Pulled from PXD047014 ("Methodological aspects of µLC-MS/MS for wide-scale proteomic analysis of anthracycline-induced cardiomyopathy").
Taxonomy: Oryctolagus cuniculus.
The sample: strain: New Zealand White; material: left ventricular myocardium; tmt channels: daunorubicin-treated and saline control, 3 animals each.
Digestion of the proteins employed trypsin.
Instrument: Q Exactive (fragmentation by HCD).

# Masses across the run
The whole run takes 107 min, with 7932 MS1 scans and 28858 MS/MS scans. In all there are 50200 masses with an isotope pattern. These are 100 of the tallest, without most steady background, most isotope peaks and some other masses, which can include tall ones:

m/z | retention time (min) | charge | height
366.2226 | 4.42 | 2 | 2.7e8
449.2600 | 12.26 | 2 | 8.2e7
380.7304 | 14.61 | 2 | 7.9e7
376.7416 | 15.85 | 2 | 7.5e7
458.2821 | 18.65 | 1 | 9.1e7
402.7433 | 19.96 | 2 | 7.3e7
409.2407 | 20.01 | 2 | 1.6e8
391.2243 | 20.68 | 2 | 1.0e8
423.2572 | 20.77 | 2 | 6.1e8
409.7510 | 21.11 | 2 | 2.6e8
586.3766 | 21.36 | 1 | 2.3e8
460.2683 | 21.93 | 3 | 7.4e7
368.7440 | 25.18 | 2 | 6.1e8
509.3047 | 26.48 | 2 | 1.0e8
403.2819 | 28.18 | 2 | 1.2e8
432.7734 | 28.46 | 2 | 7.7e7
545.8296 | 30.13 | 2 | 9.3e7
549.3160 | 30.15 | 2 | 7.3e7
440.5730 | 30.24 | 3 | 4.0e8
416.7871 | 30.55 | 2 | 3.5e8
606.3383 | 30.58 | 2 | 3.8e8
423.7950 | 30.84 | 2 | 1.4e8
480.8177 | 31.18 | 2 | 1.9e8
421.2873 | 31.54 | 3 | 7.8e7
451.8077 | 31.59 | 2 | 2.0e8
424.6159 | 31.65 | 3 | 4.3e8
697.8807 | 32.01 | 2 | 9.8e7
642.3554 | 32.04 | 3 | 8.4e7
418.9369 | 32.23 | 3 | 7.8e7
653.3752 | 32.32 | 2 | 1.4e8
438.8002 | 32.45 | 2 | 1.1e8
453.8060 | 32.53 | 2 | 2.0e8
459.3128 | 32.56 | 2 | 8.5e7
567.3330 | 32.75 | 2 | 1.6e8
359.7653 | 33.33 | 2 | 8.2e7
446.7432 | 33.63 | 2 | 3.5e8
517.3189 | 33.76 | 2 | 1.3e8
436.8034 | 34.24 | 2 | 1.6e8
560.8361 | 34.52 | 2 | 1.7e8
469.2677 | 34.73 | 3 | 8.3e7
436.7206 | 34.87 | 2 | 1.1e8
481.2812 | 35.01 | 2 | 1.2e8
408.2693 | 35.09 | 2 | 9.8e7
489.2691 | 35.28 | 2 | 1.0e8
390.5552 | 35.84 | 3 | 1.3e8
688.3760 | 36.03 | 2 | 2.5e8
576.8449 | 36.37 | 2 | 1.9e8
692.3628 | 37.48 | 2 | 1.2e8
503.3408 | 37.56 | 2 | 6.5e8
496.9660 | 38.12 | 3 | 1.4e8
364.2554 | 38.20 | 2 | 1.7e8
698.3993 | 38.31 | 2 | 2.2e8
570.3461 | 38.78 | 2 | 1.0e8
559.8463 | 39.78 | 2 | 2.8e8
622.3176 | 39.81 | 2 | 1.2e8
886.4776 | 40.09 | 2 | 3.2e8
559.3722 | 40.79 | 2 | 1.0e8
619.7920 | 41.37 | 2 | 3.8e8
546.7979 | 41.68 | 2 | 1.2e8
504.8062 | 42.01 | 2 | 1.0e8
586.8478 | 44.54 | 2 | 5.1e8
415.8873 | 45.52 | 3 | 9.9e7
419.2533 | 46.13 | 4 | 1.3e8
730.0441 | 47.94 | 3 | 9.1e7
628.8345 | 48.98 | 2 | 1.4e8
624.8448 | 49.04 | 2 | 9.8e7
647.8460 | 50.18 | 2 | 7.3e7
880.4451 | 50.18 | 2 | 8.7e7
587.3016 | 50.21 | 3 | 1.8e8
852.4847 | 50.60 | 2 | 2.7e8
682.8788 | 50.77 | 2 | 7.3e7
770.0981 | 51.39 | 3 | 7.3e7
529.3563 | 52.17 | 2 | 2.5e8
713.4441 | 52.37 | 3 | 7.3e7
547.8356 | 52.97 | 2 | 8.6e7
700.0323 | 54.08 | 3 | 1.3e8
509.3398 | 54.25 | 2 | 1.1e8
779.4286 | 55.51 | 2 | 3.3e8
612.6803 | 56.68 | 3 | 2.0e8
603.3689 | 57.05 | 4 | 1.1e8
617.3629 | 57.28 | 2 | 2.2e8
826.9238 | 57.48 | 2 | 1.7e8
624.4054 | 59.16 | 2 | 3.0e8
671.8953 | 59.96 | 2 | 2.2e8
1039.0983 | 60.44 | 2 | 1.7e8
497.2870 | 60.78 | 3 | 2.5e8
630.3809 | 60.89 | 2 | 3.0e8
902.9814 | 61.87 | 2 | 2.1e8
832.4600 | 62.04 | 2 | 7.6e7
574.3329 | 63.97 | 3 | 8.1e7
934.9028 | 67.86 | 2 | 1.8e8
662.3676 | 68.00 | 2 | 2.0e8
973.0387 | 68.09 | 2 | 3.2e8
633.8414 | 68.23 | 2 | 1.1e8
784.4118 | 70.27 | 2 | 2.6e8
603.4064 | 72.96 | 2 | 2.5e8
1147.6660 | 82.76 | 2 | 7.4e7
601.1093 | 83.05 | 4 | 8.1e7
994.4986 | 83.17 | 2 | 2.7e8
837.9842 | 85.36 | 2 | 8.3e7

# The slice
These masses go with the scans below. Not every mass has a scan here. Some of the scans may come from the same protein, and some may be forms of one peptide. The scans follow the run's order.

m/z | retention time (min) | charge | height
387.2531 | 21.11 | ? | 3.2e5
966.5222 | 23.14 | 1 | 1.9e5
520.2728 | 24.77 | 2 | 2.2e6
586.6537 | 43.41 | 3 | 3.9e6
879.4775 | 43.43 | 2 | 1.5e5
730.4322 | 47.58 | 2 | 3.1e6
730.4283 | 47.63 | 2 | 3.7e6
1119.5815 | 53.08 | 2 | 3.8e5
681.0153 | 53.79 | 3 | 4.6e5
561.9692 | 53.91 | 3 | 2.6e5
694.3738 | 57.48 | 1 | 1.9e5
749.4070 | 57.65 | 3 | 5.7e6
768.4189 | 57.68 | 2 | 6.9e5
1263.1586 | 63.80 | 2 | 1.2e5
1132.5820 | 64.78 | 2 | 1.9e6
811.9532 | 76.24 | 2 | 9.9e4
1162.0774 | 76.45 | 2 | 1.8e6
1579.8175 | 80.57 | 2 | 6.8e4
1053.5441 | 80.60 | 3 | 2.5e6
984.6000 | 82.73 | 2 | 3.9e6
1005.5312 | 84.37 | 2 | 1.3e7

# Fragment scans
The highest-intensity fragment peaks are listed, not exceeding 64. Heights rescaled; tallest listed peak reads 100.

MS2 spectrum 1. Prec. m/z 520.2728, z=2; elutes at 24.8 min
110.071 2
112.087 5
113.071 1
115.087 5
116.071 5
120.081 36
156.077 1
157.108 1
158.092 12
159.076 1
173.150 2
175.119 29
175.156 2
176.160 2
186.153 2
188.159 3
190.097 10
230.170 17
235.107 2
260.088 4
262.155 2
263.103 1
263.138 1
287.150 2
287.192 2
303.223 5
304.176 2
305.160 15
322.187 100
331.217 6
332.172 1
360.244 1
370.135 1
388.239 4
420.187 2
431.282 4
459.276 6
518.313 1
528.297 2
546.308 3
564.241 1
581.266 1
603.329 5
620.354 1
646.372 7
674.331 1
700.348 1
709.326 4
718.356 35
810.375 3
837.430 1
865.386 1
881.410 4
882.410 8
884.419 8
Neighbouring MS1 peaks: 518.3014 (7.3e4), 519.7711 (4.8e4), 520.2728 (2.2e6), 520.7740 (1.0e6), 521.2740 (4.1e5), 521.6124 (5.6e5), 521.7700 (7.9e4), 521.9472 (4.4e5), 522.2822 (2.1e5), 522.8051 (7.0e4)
Labelled peaks: [(175.119, "y1+ +R"), (322.187, "y2+ +F"), (581.266, "y5+ +SGD"), (709.326, "y7+ +GA"), (331.217, "b1+ +[TMT6plex]-T"), (388.239, "b2+ +G"), (459.276, "b3+ +A"), (546.308, "b4+ +S"), (603.329, "b5+ +G"), (718.356, "b6+ +D"), (157.108, "y1-H2O+"), (158.092, "y1-NH3+"), (304.176, "y2-H2O+"), (305.160, "y2-NH3+"), (420.187, "y3-NH3+"), (564.241, "y5-NH3+"), (528.297, "b4-H2O+"), (700.348, "b6-H2O+"), (303.223, "a1+"), (360.244, "a2+"), (431.282, "a3+"), (518.313, "a4+"), (159.076, "AS internal"), (235.107, "DF-CO internal"), (260.088, "SGD internal"), (263.103, "DF internal"), (112.087, "immonium R-NH3"), (120.081, "immonium F"), (230.170, "tag ion")]
Likeliest peptide: [TMT6plex]-TGASGDFR - 0.99

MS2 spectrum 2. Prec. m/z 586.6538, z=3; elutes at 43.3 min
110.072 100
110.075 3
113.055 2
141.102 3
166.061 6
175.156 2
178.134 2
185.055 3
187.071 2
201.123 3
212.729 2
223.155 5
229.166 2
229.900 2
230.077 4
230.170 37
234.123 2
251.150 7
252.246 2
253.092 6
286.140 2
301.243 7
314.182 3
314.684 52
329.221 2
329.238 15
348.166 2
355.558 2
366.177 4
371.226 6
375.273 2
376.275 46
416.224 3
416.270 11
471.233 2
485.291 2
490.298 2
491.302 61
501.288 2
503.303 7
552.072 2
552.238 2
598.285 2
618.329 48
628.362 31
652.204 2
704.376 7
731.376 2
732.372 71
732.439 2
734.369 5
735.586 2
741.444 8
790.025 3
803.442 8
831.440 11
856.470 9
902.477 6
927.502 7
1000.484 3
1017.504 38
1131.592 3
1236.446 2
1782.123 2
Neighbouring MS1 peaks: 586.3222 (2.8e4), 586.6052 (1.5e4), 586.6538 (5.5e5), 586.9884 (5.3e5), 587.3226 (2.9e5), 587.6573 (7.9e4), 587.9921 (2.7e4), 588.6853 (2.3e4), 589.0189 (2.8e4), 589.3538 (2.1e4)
Labelled peaks: [(376.275, "y1+ +K[TMT6plex]"), (491.302, "y2+ +D"), (628.362, "y3+ +H"), (314.684, "y3++"), (741.444, "y4+ +L"), (371.226, "y4++"), (856.470, "y5+ +D"), (927.502, "y6+ +A"), (329.238, "b1+ +[TMT6plex]-V"), (416.270, "b2+ +S"), (503.303, "b3+ +S"), (618.329, "b4+ +D"), (732.372, "b5+ +N"), (831.440, "b6+ +V"), (902.477, "b7+ +A"), (1017.504, "b8+ +D"), (485.291, "b3-H2O+"), (1000.484, "b8-NH3+"), (301.243, "a1+"), (704.376, "a5+"), (803.442, "a6+"), (187.071, "AD internal"), (223.155, "LH-CO internal"), (230.077, "DN internal"), (251.150, "LH internal"), (253.092, "HD internal"), (286.140, "VAD internal"), (366.177, "DLH internal"), (110.072, "immonium H"), (230.170, "tag ion")]
Likeliest peptide: [TMT6plex]-VSSDNVADLHDK[TMT6plex] - 0.99

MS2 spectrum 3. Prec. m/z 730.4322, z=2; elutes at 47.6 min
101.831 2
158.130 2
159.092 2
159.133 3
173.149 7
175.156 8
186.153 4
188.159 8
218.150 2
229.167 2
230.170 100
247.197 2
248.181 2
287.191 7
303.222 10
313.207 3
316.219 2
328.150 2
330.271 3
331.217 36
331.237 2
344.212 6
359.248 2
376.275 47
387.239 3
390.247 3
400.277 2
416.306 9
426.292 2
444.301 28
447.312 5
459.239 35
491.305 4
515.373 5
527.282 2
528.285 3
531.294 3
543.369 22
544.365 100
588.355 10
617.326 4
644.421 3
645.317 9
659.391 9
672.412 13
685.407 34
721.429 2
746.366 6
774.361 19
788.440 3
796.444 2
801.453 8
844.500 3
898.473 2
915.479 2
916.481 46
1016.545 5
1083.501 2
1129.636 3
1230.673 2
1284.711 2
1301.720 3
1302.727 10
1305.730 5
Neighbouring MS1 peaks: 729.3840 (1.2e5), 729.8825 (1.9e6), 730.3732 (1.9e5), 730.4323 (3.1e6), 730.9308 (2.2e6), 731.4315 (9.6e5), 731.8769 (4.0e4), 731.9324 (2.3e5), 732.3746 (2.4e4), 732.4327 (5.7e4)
Labelled peaks: [(376.275, "y1+ +K[TMT6plex]"), (447.312, "y2+ +A"), (544.365, "y3+ +P"), (659.391, "y4+ +D"), (788.440, "y5+ +E"), (459.239, "y6++ +E"), (1016.545, "y7+ +V"), (1129.636, "y8+ +L"), (331.217, "b1+ +[TMT6plex]-T"), (444.301, "b2+ +L"), (543.369, "b3+ +V"), (672.412, "b4+ +E"), (801.453, "b5+ +E"), (916.481, "b6+ +D"), (359.248, "y1-NH3+"), (426.292, "b2-H2O+"), (898.473, "b6-H2O+"), (303.222, "a1+"), (416.306, "a2+"), (515.373, "a3+"), (644.421, "a4+"), (230.170, "tag ion")]
Likeliest peptide: [TMT6plex]-TLVEEDPAK[TMT6plex] - 0.90

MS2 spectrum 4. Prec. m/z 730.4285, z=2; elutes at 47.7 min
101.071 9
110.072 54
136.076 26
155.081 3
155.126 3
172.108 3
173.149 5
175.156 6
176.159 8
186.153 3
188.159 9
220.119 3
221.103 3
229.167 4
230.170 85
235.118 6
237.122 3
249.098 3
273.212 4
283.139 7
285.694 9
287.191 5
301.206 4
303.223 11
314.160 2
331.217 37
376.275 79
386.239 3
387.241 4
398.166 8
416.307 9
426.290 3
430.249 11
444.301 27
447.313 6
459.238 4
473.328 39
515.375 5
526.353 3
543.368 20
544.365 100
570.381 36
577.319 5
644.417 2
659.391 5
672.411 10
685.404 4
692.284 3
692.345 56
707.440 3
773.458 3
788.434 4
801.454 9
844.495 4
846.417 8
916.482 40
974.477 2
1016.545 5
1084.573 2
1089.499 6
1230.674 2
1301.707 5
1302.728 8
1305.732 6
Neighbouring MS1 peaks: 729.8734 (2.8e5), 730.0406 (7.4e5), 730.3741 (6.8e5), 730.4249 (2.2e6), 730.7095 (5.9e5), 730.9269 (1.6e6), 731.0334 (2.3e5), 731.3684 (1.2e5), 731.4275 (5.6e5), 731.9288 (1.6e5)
Same precursor as scan 3 and at about the same time. The peaks in common include scan 3's b6+, y1+, y2+, y3+, y4+, y5+, y6++ and y7+.
Labelled peaks: [(376.275, "y1+ +K[TMT6plex]"), (447.313, "y2+ +A"), (544.365, "y3+ +P"), (659.391, "y4+ +D"), (788.434, "y5+ +E"), (459.238, "y6++ +E"), (1016.545, "y7+ +V"), (331.217, "b1+ +[TMT6plex]-T"), (444.301, "b2+ +L"), (543.368, "b3+ +V"), (672.411, "b4+ +E"), (801.454, "b5+ +E"), (916.482, "b6+ +D"), (1084.573, "b8+ +PA"), (526.353, "y3-H2O+"), (426.290, "b2-H2O+"), (303.223, "a1+"), (416.307, "a2+"), (515.375, "a3+"), (644.417, "a4+"), (773.458, "a5+"), (230.170, "tag ion")]
Likeliest peptide: [TMT6plex]-TLVEEDPAK[TMT6plex] - 0.99
Likely interfering peptide: [TMT6plex]-AEFDPGQDTYQHPPK[TMT6plex], charge 3, m/z 730.04; its peaks: b2+ 430.249, y2+ 473.328, y3+ 570.381, b3+ 577.319, b4+ 692.345, y4+ 707.440, b6+ 846.417, b7+ 974.477, b8+ 1089.499

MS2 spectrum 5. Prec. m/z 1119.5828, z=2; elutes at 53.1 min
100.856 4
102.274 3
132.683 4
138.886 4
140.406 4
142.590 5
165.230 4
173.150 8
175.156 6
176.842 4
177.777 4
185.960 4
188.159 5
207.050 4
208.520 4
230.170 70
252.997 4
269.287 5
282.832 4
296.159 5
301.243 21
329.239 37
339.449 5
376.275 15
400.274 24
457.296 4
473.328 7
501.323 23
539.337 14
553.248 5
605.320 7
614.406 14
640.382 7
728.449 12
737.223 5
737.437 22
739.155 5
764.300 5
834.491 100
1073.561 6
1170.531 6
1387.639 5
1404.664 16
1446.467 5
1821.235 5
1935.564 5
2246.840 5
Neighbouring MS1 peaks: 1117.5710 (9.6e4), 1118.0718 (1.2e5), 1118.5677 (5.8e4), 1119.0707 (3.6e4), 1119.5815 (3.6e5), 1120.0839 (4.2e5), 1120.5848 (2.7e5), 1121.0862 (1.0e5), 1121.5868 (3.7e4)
Labelled peaks: [(376.275, "y1+ +K[TMT6plex]"), (539.337, "y2+ +Y"), (640.382, "y3+ +T"), (737.437, "y4+ +P"), (834.491, "y5+ +P"), (329.239, "b1+ +[TMT6plex]-V"), (400.274, "b2+ +A"), (501.323, "b3+ +T"), (614.406, "b4+ +L"), (728.449, "b5+ +N"), (1073.561, "b8+ +SEE"), (1404.664, "b11+ +ESD"), (1387.639, "b11-NH3+"), (301.243, "a1+"), (473.328, "a3+"), (296.159, "PPT internal"), (230.170, "tag ion")]
Likeliest peptide: [TMT6plex]-VATLNSEEESDPPTYK[TMT6plex] - 0.99

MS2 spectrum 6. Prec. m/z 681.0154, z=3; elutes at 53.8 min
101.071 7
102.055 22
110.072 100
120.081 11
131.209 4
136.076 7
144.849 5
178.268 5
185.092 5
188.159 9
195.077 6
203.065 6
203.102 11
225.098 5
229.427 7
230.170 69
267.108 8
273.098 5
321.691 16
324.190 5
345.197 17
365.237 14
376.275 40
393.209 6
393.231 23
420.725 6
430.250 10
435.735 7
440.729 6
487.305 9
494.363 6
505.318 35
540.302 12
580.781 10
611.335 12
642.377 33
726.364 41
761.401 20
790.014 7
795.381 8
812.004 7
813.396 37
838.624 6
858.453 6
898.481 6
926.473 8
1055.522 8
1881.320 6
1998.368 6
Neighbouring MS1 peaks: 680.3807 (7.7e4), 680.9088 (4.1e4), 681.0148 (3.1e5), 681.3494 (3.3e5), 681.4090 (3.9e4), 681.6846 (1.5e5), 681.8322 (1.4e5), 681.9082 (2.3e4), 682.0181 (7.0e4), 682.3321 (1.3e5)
Labelled peaks: [(376.275, "y1+ +K[TMT6plex]"), (505.318, "y2+ +E"), (642.377, "y3+ +H"), (321.691, "y3++"), (858.453, "y5+ +TN[Deamidated]"), (393.231, "b1+ +[TMT6plex]-Y"), (540.302, "b2+ +F"), (611.335, "b3+ +A"), (726.364, "b4+ +D"), (813.396, "b5+ +S"), (926.473, "b6+ +L"), (1055.522, "b7+ +E"), (487.305, "y2-H2O+"), (420.725, "y5-H2O++"), (795.381, "b5-H2O+"), (365.237, "a1+"), (898.481, "a6+"), (203.065, "DS internal"), (267.108, "HE internal"), (101.071, "immonium Q"), (102.055, "immonium E"), (110.072, "immonium H"), (120.081, "immonium F"), (136.076, "immonium Y"), (230.170, "tag ion")]
Likeliest peptide: [TMT6plex]-YFADSLEQTN[Deamidated]HEK[TMT6plex] - 0.90

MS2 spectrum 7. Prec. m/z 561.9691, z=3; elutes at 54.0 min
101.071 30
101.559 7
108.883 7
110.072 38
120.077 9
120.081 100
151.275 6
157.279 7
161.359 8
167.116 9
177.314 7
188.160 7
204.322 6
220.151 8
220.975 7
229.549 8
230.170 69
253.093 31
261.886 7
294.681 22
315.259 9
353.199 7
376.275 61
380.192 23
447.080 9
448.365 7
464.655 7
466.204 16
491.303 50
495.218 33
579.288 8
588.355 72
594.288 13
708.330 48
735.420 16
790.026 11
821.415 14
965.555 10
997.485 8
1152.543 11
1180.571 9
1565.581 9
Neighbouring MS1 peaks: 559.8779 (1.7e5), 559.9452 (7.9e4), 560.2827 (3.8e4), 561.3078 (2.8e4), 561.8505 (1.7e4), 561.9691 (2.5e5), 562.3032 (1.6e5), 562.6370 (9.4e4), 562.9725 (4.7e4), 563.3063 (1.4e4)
Labelled peaks: [(376.275, "y1+ +K[TMT6plex]"), (491.303, "y2+ +D"), (588.355, "y3+ +P"), (294.681, "y3++"), (735.420, "y4+ +F"), (380.192, "b3+ +LEH"), (495.218, "b4+ +D"), (594.288, "b5+ +V"), (708.330, "b6+ +N"), (821.415, "b7+ +I"), (253.093, "HD internal"), (466.204, "HDVN internal"), (101.071, "immonium Q"), (110.072, "immonium H"), (120.081, "immonium F"), (230.170, "tag ion")]
Likeliest peptide: LEHDVNIQFPDK[TMT6plex] - 0.99

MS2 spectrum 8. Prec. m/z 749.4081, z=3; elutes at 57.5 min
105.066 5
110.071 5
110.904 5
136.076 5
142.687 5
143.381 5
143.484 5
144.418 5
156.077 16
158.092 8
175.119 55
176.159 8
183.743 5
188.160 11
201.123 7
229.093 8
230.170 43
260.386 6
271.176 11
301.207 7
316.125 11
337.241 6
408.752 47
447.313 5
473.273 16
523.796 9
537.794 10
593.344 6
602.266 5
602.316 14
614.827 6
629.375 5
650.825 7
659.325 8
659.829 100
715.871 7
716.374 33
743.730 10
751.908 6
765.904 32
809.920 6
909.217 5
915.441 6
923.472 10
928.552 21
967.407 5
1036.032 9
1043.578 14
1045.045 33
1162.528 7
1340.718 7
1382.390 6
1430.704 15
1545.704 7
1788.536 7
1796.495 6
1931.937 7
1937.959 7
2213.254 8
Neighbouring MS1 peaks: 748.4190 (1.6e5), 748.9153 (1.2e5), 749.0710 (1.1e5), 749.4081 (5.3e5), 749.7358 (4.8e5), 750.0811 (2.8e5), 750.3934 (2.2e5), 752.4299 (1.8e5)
Labelled peaks: [(175.119, "y1+ +R"), (629.375, "y5+"), (928.552, "y8+ +LVS"), (1043.578, "y9+ +D"), (1430.704, "y12+ +EEE"), (715.871, "y12++"), (408.752, "b3++ +[TMT6plex]-NK[TMT6plex]D"), (473.273, "b4++ +E"), (537.794, "b5++ +E"), (602.316, "b6++ +E"), (659.829, "b7++ +D"), (716.374, "b8++ +L"), (765.904, "b9++ +V"), (923.472, "b12++ +SNN"), (158.092, "y1-NH3+"), (271.176, "y2-NH3+"), (650.825, "b7-H2O++"), (743.730, "prec-NH3+++"), (229.093, "NN internal"), (316.125, "SNN internal"), (230.170, "tag ion")]
Likeliest peptide: [TMT6plex]-NK[TMT6plex]DEEEDLVSNNILR - 0.99

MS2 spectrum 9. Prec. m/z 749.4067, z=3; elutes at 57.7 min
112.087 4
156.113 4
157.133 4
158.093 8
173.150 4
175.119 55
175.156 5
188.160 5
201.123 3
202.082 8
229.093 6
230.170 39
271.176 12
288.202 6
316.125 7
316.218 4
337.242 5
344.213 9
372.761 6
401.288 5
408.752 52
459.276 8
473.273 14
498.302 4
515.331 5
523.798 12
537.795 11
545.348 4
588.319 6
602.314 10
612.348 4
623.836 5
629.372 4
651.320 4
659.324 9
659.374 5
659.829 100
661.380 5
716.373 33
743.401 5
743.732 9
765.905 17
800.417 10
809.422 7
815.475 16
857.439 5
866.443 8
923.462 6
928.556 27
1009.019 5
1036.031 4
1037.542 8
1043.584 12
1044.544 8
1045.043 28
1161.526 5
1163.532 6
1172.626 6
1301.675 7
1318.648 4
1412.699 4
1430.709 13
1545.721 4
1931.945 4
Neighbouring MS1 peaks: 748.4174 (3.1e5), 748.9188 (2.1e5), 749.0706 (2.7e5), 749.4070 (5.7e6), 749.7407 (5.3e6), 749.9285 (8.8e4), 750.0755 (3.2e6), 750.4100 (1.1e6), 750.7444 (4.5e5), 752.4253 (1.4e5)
The same precursor as scan 8 and at about the same time. The peaks in common include that scan's b8++, b9++, b12++, y1+, y5+, y8+, y9+ and y12+.
Labelled peaks: [(175.119, "y1+ +R"), (288.202, "y2+ +L"), (401.288, "y3+ +I"), (515.331, "y4+ +N"), (629.372, "y5+ +N"), (815.475, "y7+ +VS"), (928.556, "y8+ +L"), (1043.584, "y9+ +D"), (1172.626, "y10+ +E"), (1301.675, "y11+ +E"), (1430.709, "y12+ +E"), (344.213, "b1+ +[TMT6plex]-N"), (408.752, "b3++ +K[TMT6plex]D"), (473.273, "b4++ +E"), (537.795, "b5++ +E"), (602.314, "b6++ +E"), (1318.648, "b7+ +D"), (659.829, "b7++"), (716.373, "b8++ +L"), (765.905, "b9++ +V"), (809.422, "b10++ +S"), (866.443, "b11++ +N"), (923.462, "b12++ +N"), (158.093, "y1-NH3+"), (271.176, "y2-NH3+"), (498.302, "y4-NH3+"), (612.348, "y5-NH3+"), (1412.699, "y12-H2O+"), (651.320, "b7-NH3++"), (800.417, "b10-H2O++"), (857.439, "b11-H2O++"), (316.218, "a1+"), (743.401, "prec-H2O+++"), (743.732, "prec-NH3+++"), (202.082, "SN internal"), (229.093, "NN internal"), (316.125, "SNN internal"), (112.087, "immonium R-NH3"), (230.170, "tag ion")]
Likeliest peptide: [TMT6plex]-NK[TMT6plex]DEEEDLVSNNILR - 0.99

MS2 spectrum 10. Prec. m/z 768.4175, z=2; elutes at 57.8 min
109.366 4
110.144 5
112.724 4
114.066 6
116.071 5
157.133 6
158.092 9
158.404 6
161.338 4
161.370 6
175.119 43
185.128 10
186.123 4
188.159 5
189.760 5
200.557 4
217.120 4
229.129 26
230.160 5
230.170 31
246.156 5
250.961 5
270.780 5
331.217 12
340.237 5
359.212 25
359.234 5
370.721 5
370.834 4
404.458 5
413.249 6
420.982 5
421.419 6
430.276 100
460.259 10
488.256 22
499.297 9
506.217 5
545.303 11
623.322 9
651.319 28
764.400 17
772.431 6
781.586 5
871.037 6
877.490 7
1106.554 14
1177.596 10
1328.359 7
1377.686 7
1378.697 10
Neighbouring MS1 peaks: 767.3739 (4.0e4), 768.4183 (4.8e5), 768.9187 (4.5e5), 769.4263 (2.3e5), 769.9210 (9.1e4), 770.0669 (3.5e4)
Labelled peaks: [(175.119, "y1+ +R"), (246.156, "y2+ +A"), (430.276, "y4+ +AI"), (545.303, "y5+ +N[Deamidated]"), (772.431, "y7+ +LN"), (359.212, "b1+ +[TMT6plex]-E"), (488.256, "b2+ +E"), (651.319, "b3+ +Y"), (764.400, "b4+ +L"), (877.490, "b5+ +L"), (1106.554, "b7+ +NN[Deamidated]"), (1177.596, "b8+ +A"), (158.092, "y1-NH3+"), (229.129, "y2-NH3+"), (413.249, "y4-NH3+"), (331.217, "a1+"), (460.259, "a2+"), (623.322, "a3+"), (157.133, "AI-CO internal"), (185.128, "AI internal"), (230.170, "tag ion")]
Likeliest peptide: [TMT6plex]-EEYLLNN[Deamidated]AIAR - 0.99

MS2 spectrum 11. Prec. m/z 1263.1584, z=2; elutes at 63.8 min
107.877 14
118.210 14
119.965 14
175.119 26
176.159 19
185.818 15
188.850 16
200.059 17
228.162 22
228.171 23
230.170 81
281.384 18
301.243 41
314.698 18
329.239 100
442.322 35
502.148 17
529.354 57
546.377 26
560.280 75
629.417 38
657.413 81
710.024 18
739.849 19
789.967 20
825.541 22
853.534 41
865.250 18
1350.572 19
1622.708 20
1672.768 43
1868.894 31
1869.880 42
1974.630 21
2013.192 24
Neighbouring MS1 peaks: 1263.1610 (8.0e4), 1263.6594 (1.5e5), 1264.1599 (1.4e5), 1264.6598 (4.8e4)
Labelled peaks: [(175.119, "y1+ +R"), (560.280, "y4+ +QQE"), (1672.768, "y16+"), (1868.894, "y18+ +PV"), (329.239, "b1+ +[TMT6plex]-V"), (442.322, "b2+ +L"), (529.354, "b3+ +S"), (657.413, "b4+ +Q"), (853.534, "b6+ +PV"), (301.243, "a1+"), (629.417, "a4+"), (825.541, "a6+"), (230.170, "tag ion")]
Likeliest peptide: [TMT6plex]-VLSQPVPSAAAEAELASDQQER - 0.90

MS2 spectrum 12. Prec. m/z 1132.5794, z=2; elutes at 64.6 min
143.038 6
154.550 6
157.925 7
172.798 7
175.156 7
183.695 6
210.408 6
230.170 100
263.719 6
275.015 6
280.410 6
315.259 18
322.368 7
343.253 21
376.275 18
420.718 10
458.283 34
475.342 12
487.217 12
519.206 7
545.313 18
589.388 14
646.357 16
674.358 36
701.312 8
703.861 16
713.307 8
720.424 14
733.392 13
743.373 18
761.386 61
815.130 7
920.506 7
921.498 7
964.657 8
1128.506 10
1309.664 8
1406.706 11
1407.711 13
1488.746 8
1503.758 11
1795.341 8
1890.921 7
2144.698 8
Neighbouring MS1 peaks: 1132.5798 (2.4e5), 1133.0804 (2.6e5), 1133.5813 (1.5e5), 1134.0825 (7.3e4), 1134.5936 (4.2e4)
Labelled peaks: [(376.275, "y1+ +K[TMT6plex]"), (475.342, "y2+ +V"), (589.388, "y3+ +N"), (720.424, "y4+ +M"), (920.506, "y6+ +EA"), (1309.664, "y9+ +PYE"), (1406.706, "y10+ +P"), (703.861, "y10++"), (1503.758, "y11+ +P"), (343.253, "b1+ +[TMT6plex]-L"), (458.283, "b2+ +D"), (545.313, "b3+ +S"), (674.358, "b4+ +E"), (761.386, "b5+ +S"), (743.373, "b5-H2O+"), (315.259, "a1+"), (646.357, "a4+"), (733.392, "a5+"), (487.217, "PPYE internal"), (519.206, "PYEE internal"), (230.170, "tag ion"), (1407.711, "y10+ iso1")]
Likeliest peptide: [TMT6plex]-LDSESPPPYEEAMNVK[TMT6plex] - 0.99

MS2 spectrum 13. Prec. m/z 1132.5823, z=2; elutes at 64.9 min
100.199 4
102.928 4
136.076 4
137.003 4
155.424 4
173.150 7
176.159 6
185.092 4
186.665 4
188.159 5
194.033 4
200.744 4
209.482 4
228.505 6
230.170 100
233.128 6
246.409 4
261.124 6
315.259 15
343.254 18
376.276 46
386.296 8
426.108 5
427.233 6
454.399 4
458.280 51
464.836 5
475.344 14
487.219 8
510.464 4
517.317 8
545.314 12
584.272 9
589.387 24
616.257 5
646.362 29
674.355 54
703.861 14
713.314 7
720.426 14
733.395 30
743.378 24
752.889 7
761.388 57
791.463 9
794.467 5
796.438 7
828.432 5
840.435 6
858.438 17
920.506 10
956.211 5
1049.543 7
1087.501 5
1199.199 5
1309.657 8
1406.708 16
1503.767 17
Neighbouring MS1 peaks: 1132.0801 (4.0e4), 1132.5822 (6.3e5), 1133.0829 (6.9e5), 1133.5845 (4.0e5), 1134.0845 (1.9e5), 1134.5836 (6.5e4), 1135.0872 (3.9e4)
The same precursor as scan 12 and at about the same time. Recurring here: that scan's y2+, y3+, y4+, y6+, y9+, y10+, y10++ and y11+.
Labelled peaks: [(376.276, "y1+ +K[TMT6plex]"), (475.344, "y2+ +V"), (589.387, "y3+ +N"), (720.426, "y4+ +M"), (791.463, "y5+ +A"), (920.506, "y6+ +E"), (1049.543, "y7+ +E"), (1309.657, "y9+ +PY"), (1406.708, "y10+ +P"), (703.861, "y10++"), (1503.767, "y11+ +P"), (343.254, "b1+ +[TMT6plex]-L"), (458.280, "b2+ +D"), (545.314, "b3+ +S"), (674.355, "b4+ +E"), (761.388, "b5+ +S"), (858.438, "b6+ +P"), (743.378, "b5-H2O+"), (840.435, "b6-H2O+"), (315.259, "a1+"), (517.317, "a3+"), (646.362, "a4+"), (733.395, "a5+"), (185.092, "SP internal"), (233.128, "PY-CO internal"), (261.124, "PY internal"), (487.219, "PPYE internal"), (584.272, "PPPYE internal"), (616.257, "PPYEE internal"), (713.314, "PPPYEE internal"), (136.076, "immonium Y"), (230.170, "tag ion")]
Likeliest peptide: [TMT6plex]-LDSESPPPYEEAMNVK[TMT6plex] - 0.99

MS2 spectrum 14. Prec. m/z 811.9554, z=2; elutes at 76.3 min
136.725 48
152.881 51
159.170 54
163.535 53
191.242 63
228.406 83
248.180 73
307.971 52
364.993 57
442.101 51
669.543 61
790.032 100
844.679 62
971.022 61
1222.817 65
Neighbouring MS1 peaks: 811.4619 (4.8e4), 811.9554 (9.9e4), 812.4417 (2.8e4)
Labelled peaks: no ion series assigned
Likeliest peptide: no reliable match

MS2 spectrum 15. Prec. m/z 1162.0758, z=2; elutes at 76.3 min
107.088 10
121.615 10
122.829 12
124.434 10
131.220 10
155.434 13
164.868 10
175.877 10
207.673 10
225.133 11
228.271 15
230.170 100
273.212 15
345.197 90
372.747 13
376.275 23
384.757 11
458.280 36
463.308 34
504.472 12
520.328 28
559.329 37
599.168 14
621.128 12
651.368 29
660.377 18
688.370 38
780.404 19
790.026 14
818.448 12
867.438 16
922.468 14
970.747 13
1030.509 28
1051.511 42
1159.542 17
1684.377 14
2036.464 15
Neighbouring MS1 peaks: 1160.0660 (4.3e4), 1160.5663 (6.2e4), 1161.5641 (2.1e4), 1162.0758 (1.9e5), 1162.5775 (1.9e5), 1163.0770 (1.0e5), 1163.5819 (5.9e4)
Labelled peaks: [(376.275, "y1+ +K[TMT6plex]"), (463.308, "y2+ +S"), (520.328, "y3+ +G"), (651.368, "y4+ +M"), (780.404, "y5+ +E"), (867.438, "y6+ +S"), (1030.509, "y7+ +Y"), (1159.542, "y8+ +E"), (345.197, "b1+ +[TMT6plex]-D"), (458.280, "b2+ +L"), (559.329, "b3+ +T"), (688.370, "b4+ +E"), (922.468, "b6+ +FS"), (1051.511, "b7+ +E"), (660.377, "a4+"), (230.170, "tag ion")]
Likeliest peptide: [TMT6plex]-DLTEFSELEYSEMGSK[TMT6plex] - 0.99

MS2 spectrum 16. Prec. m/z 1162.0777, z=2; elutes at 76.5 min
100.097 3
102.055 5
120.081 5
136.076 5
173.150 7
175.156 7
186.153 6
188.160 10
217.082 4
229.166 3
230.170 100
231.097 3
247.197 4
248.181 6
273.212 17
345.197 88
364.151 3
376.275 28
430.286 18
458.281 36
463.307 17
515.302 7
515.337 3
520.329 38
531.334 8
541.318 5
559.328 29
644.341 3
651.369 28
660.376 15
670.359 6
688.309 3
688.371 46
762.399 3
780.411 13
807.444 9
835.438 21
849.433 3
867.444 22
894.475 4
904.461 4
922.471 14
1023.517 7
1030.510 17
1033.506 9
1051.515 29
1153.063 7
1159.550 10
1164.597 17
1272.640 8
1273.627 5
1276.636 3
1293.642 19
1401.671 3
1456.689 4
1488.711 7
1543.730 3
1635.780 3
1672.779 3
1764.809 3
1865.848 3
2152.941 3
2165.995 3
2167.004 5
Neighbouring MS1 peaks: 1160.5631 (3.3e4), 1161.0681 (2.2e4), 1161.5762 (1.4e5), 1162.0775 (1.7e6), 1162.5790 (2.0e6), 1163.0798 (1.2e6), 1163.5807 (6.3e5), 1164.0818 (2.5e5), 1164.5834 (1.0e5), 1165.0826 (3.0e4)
The same precursor as scan 15 and at about the same time. Recurring here: scan 15's y1+, y2+, y3+, y4+, y5+, y6+, y7+ and y8+.
Labelled peaks: [(376.275, "y1+ +K[TMT6plex]"), (463.307, "y2+ +S"), (520.329, "y3+ +G"), (651.369, "y4+ +M"), (780.411, "y5+ +E"), (867.444, "y6+ +S"), (1030.510, "y7+ +Y"), (1159.550, "y8+ +E"), (1272.640, "y9+ +L"), (1401.671, "y10+ +E"), (1488.711, "y11+ +S"), (1635.780, "y12+ +F"), (1764.809, "y13+ +E"), (345.197, "b1+ +[TMT6plex]-D"), (458.281, "b2+ +L"), (559.328, "b3+ +T"), (688.371, "b4+ +E"), (835.438, "b5+ +F"), (922.471, "b6+ +S"), (1051.515, "b7+ +E"), (1164.597, "b8+ +L"), (1293.642, "b9+ +E"), (1543.730, "b11+ +YS"), (1672.779, "b12+ +E"), (762.399, "y5-H2O+"), (849.433, "y6-H2O+"), (541.318, "b3-H2O+"), (670.359, "b4-H2O+"), (904.461, "b6-H2O+"), (1033.506, "b7-H2O+"), (430.286, "a2+"), (531.334, "a3+"), (660.376, "a4+"), (807.444, "a5+"), (894.475, "a6+"), (1023.517, "a7+"), (1153.063, "prec-H2O++"), (217.082, "SE internal"), (231.097, "TE internal"), (364.151, "EFS internal"), (102.055, "immonium E"), (120.081, "immonium F"), (136.076, "immonium Y"), (230.170, "tag ion")]
Likeliest peptide: [TMT6plex]-DLTEFSELEYSEMGSK[TMT6plex] - 0.99

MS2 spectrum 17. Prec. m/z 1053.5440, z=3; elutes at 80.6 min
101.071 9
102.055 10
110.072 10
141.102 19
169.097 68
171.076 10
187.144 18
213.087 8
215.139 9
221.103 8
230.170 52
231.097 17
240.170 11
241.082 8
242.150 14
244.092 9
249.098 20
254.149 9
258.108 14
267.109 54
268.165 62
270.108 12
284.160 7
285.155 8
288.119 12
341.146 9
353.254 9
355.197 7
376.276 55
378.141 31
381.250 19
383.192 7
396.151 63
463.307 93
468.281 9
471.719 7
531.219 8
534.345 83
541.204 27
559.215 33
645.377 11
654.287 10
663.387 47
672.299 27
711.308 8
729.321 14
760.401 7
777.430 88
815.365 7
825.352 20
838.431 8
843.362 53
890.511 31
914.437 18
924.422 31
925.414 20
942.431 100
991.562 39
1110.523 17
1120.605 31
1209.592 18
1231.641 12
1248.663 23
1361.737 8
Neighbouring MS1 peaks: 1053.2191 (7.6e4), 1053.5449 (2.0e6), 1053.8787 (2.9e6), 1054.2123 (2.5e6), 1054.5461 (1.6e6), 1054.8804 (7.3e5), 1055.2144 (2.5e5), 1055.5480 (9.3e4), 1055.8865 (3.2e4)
Labelled peaks: [(376.276, "y1+ +K[TMT6plex]"), (463.307, "y2+ +S"), (534.345, "y3+ +A"), (663.387, "y4+ +E"), (777.430, "y5+ +N"), (890.511, "y6+ +L"), (991.562, "y7+ +T"), (1120.605, "y8+ +E"), (1248.663, "y9+ +Q"), (1361.737, "y10+ +L"), (267.109, "b2+ +EH"), (396.151, "b3+ +E"), (559.215, "b4+ +Y"), (672.299, "b5+ +L"), (729.321, "b6+ +G"), (843.362, "b7+ +N"), (942.431, "b8+ +V"), (471.719, "b8++"), (1110.523, "b10+ +PA"), (1209.592, "b11+ +V"), (645.377, "y4-H2O+"), (1231.641, "y9-NH3+"), (249.098, "b2-H2O+"), (378.141, "b3-H2O+"), (541.204, "b4-H2O+"), (654.287, "b5-H2O+"), (711.308, "b6-H2O+"), (825.352, "b7-H2O+"), (924.422, "b8-H2O+"), (102.055, "a1+"), (531.219, "a4+"), (815.365, "a7+"), (914.437, "a8+"), (141.102, "PA-CO internal"), (169.097, "PA internal"), (187.144, "TL-CO internal"), (213.087, "TE-H2O internal"), (215.139, "TL internal"), (231.097, "TE internal"), (242.150, "LQ internal"), (244.092, "NE internal"), (258.108, "QE internal"), (268.165, "VPA internal"), (270.108, "TEG-H2O internal"), (285.155, "LGN internal"), (288.119, "TEG internal"), (381.250, "PAVL internal"), (468.281, "PAVLS internal"), (101.071, "immonium Q"), (110.072, "immonium H"), (230.170, "tag ion")]
Likeliest peptide: EHEYLGNVPAVLSTEGTLQETLNEASK[TMT6plex] - 0.99

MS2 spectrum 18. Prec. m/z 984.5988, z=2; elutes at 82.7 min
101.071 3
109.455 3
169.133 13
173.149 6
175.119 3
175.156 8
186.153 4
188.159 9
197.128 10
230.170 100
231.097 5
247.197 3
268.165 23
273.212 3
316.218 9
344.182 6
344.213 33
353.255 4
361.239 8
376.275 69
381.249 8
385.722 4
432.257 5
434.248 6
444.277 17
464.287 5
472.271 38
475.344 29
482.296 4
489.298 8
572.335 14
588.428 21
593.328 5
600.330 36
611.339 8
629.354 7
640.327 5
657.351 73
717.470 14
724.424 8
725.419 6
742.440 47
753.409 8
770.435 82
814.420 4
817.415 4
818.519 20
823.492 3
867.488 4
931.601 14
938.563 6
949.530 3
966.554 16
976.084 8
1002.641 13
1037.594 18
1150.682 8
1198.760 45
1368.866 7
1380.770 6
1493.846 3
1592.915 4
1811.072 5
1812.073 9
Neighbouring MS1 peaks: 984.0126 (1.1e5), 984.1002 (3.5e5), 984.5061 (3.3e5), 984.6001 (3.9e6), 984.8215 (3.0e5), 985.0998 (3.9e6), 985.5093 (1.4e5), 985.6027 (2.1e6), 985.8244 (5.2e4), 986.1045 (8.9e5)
Labelled peaks: [(376.275, "y1+ +K[TMT6plex]"), (475.344, "y2+ +V"), (588.428, "y3+ +L"), (717.470, "y4+ +E"), (818.519, "y5+ +T"), (931.601, "y6+ +L"), (1002.641, "y7+ +A"), (1198.760, "y9+ +PV"), (1368.866, "y11+ +GL"), (344.213, "b1+ +[TMT6plex]-N"), (472.271, "b2+ +Q"), (600.330, "b3+ +Q"), (657.351, "b4+ +G"), (770.435, "b5+ +L"), (867.488, "b6+ +P"), (966.554, "b7+ +V"), (1037.594, "b8+ +A"), (1150.682, "b9+ +L"), (1380.770, "b11+ +TE"), (1493.846, "b12+ +L"), (1592.915, "b13+ +V"), (640.327, "b4-NH3+"), (753.409, "b5-NH3+"), (949.530, "b7-NH3+"), (316.218, "a1+"), (444.277, "a2+"), (572.335, "a3+"), (629.354, "a4+"), (742.440, "a5+"), (938.563, "a7+"), (976.084, "prec-NH3++"), (169.133, "PV-CO internal"), (197.128, "PV internal"), (231.097, "TE internal"), (268.165, "GLP internal"), (344.182, "LTE internal"), (381.249, "LPVA internal"), (482.296, "PVALT internal"), (611.339, "PVALTE internal"), (101.071, "immonium Q"), (230.170, "tag ion")]
Likeliest peptide: [TMT6plex]-NQQGLPVALTELVK[TMT6plex] - 0.99

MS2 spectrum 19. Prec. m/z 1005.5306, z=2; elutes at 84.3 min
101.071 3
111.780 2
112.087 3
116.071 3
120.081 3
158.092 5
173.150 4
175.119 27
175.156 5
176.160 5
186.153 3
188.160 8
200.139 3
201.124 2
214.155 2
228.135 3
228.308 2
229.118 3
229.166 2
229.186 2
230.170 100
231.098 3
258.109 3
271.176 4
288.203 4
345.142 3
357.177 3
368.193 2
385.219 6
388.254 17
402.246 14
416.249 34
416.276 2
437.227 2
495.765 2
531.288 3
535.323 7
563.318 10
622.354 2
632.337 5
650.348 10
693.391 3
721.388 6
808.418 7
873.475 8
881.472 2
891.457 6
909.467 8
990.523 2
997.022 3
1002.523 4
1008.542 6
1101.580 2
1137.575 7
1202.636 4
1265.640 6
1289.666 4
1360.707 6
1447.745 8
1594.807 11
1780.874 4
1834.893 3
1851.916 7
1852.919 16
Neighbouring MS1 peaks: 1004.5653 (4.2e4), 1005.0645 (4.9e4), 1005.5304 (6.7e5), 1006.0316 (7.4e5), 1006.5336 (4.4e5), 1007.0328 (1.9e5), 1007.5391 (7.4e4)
Labelled peaks: [(175.119, "y1+ +R"), (288.203, "y2+ +L"), (402.246, "y3+ +N"), (531.288, "y4+ +E"), (632.337, "y5+ +T"), (873.475, "y7+ +QI"), (1002.523, "y8+ +E"), (1101.580, "y9+ +V"), (1202.636, "y10+ +T"), (1289.666, "y11+ +S"), (1360.707, "y12+ +A"), (1447.745, "y13+ +S"), (1594.807, "y14+ +F"), (416.249, "b1+ +[TMT6plex]-W"), (563.318, "b2+ +F"), (650.348, "b3+ +S"), (721.388, "b4+ +A"), (808.418, "b5+ +S"), (909.467, "b6+ +T"), (1008.542, "b7+ +V"), (1137.575, "b8+ +E"), (1265.640, "b9+ +Q"), (158.092, "y1-NH3+"), (271.176, "y2-NH3+"), (385.219, "y3-NH3+"), (891.457, "b6-H2O+"), (990.523, "b7-H2O+"), (388.254, "a1+"), (535.323, "a2+"), (622.354, "a3+"), (693.391, "a4+"), (881.472, "a6+"), (997.022, "prec-NH3++"), (200.139, "NL-CO internal"), (201.124, "TV internal"), (228.135, "NL internal"), (229.118, "VE internal"), (231.098, "TE internal"), (258.109, "EQ internal"), (345.142, "TEN internal"), (357.177, "VEQ internal"), (101.071, "immonium Q"), (112.087, "immonium R-NH3"), (120.081, "immonium F"), (230.170, "tag ion")]
Likeliest peptide: [TMT6plex]-WFSASTVEQITENLR - 0.99

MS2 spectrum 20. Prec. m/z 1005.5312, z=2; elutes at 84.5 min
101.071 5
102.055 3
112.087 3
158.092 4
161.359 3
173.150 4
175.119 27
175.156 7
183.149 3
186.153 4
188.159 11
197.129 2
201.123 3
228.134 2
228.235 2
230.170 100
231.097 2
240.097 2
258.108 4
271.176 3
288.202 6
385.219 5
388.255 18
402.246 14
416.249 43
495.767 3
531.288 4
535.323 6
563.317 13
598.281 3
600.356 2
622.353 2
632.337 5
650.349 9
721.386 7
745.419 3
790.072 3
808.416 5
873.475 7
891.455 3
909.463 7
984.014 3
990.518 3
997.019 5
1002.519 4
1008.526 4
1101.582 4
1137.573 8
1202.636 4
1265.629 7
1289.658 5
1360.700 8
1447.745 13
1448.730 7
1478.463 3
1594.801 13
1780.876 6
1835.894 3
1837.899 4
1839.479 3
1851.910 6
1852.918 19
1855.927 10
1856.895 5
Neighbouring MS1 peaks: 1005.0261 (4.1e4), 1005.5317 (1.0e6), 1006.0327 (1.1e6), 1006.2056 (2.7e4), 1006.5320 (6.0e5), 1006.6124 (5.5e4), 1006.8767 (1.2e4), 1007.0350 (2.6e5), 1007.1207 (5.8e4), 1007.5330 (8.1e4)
Same precursor as scan 19 and at about the same time. The peaks in common include scan 19's y7+, y8+, y9+, y10+, y11+, y12+, y13+ and y14+.
Labelled peaks: [(175.119, "y1+ +R"), (288.202, "y2+ +L"), (402.246, "y3+ +N"), (531.288, "y4+ +E"), (632.337, "y5+ +T"), (745.419, "y6+ +I"), (873.475, "y7+ +Q"), (1002.519, "y8+ +E"), (1101.582, "y9+ +V"), (1202.636, "y10+ +T"), (1289.658, "y11+ +S"), (1360.700, "y12+ +A"), (1447.745, "y13+ +S"), (1594.801, "y14+ +F"), (416.249, "b1+ +[TMT6plex]-W"), (563.317, "b2+ +F"), (650.349, "b3+ +S"), (721.386, "b4+ +A"), (808.416, "b5+ +S"), (909.463, "b6+ +T"), (1008.526, "b7+ +V"), (1137.573, "b8+ +E"), (1265.629, "b9+ +Q"), (158.092, "y1-NH3+"), (271.176, "y2-NH3+"), (385.219, "y3-NH3+"), (891.455, "b6-H2O+"), (990.518, "b7-H2O+"), (388.255, "a1+"), (535.323, "a2+"), (622.353, "a3+"), (997.019, "prec-NH3++"), (201.123, "TV internal"), (228.134, "NL internal"), (231.097, "TE internal"), (240.097, "EQ-H2O internal"), (258.108, "EQ internal"), (101.071, "immonium Q"), (102.055, "immonium E"), (112.087, "immonium R-NH3"), (230.170, "tag ion")]
Likeliest peptide: [TMT6plex]-WFSASTVEQITENLR - 0.99

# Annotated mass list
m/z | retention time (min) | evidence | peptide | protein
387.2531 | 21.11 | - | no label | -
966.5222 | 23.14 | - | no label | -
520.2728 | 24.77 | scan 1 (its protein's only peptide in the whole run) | [TMT6plex]-TGASGDFR | NQO2 (rests on one peptide)
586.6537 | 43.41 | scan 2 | [TMT6plex]-VSSDNVADLHDK[TMT6plex] | PSMB5
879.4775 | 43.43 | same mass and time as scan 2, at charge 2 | [TMT6plex]-VSSDNVADLHDK[TMT6plex] | PSMB5
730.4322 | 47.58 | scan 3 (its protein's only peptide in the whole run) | [TMT6plex]-TLVEEDPAK[TMT6plex] | COQ7 (rests on one peptide)
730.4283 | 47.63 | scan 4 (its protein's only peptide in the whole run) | [TMT6plex]-TLVEEDPAK[TMT6plex] | COQ7 (rests on one peptide)
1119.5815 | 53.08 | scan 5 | [TMT6plex]-VATLNSEEESDPPTYK[TMT6plex] | HDLBP
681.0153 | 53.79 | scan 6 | [TMT6plex]-YFADSLEQTN[Deamidated]HEK[TMT6plex] | RTN4
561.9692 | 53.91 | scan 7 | LEHDVNIQFPDK[TMT6plex] | HDLBP
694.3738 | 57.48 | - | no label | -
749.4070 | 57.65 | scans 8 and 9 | [TMT6plex]-NK[TMT6plex]DEEEDLVSNNILR | RTN4
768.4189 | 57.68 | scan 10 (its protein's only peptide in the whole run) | [TMT6plex]-EEYLLNN[Deamidated]AIAR | HIBCH (rests on one peptide)
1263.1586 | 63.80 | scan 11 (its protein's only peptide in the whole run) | [TMT6plex]-VLSQPVPSAAAEAELASDQQER | HSPBP1 (rests on one peptide)
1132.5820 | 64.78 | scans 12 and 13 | [TMT6plex]-LDSESPPPYEEAMNVK[TMT6plex] | RTN4
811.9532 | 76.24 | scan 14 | no label | -
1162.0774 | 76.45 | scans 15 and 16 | [TMT6plex]-DLTEFSELEYSEMGSK[TMT6plex] | RTN4
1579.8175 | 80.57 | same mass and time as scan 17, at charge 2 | EHEYLGNVPAVLSTEGTLQETLNEASK[TMT6plex] | RTN4
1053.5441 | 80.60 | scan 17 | EHEYLGNVPAVLSTEGTLQETLNEASK[TMT6plex] | RTN4
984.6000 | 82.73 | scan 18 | [TMT6plex]-NQQGLPVALTELVK[TMT6plex] | RTN4
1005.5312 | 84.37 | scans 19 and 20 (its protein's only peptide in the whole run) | [TMT6plex]-WFSASTVEQITENLR | HIBCH (rests on one peptide)

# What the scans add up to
- Scans 5 and 7: 2 peptides of Vigilin (HDLBP, G1T3V0). These scans cover residues 26-41 and 1080-1091 of its 1268 residues.
- Scans 6, 8, 9, 12, 13, 15, 16, 17 and 18: 6 peptides of Reticulon (RTN4, G1T2I5). These scans cover residues 167-193, 207-222, 246-274, 345-357 and 573-588 of its 1110 residues.
- Scans 10, 19 and 20: 2 peptides of 3-hydroxyisobutyryl-CoA hydrolase (HIBCH, G1SP32). These scans cover residues 120-130 and 271-285 of its 386 residues.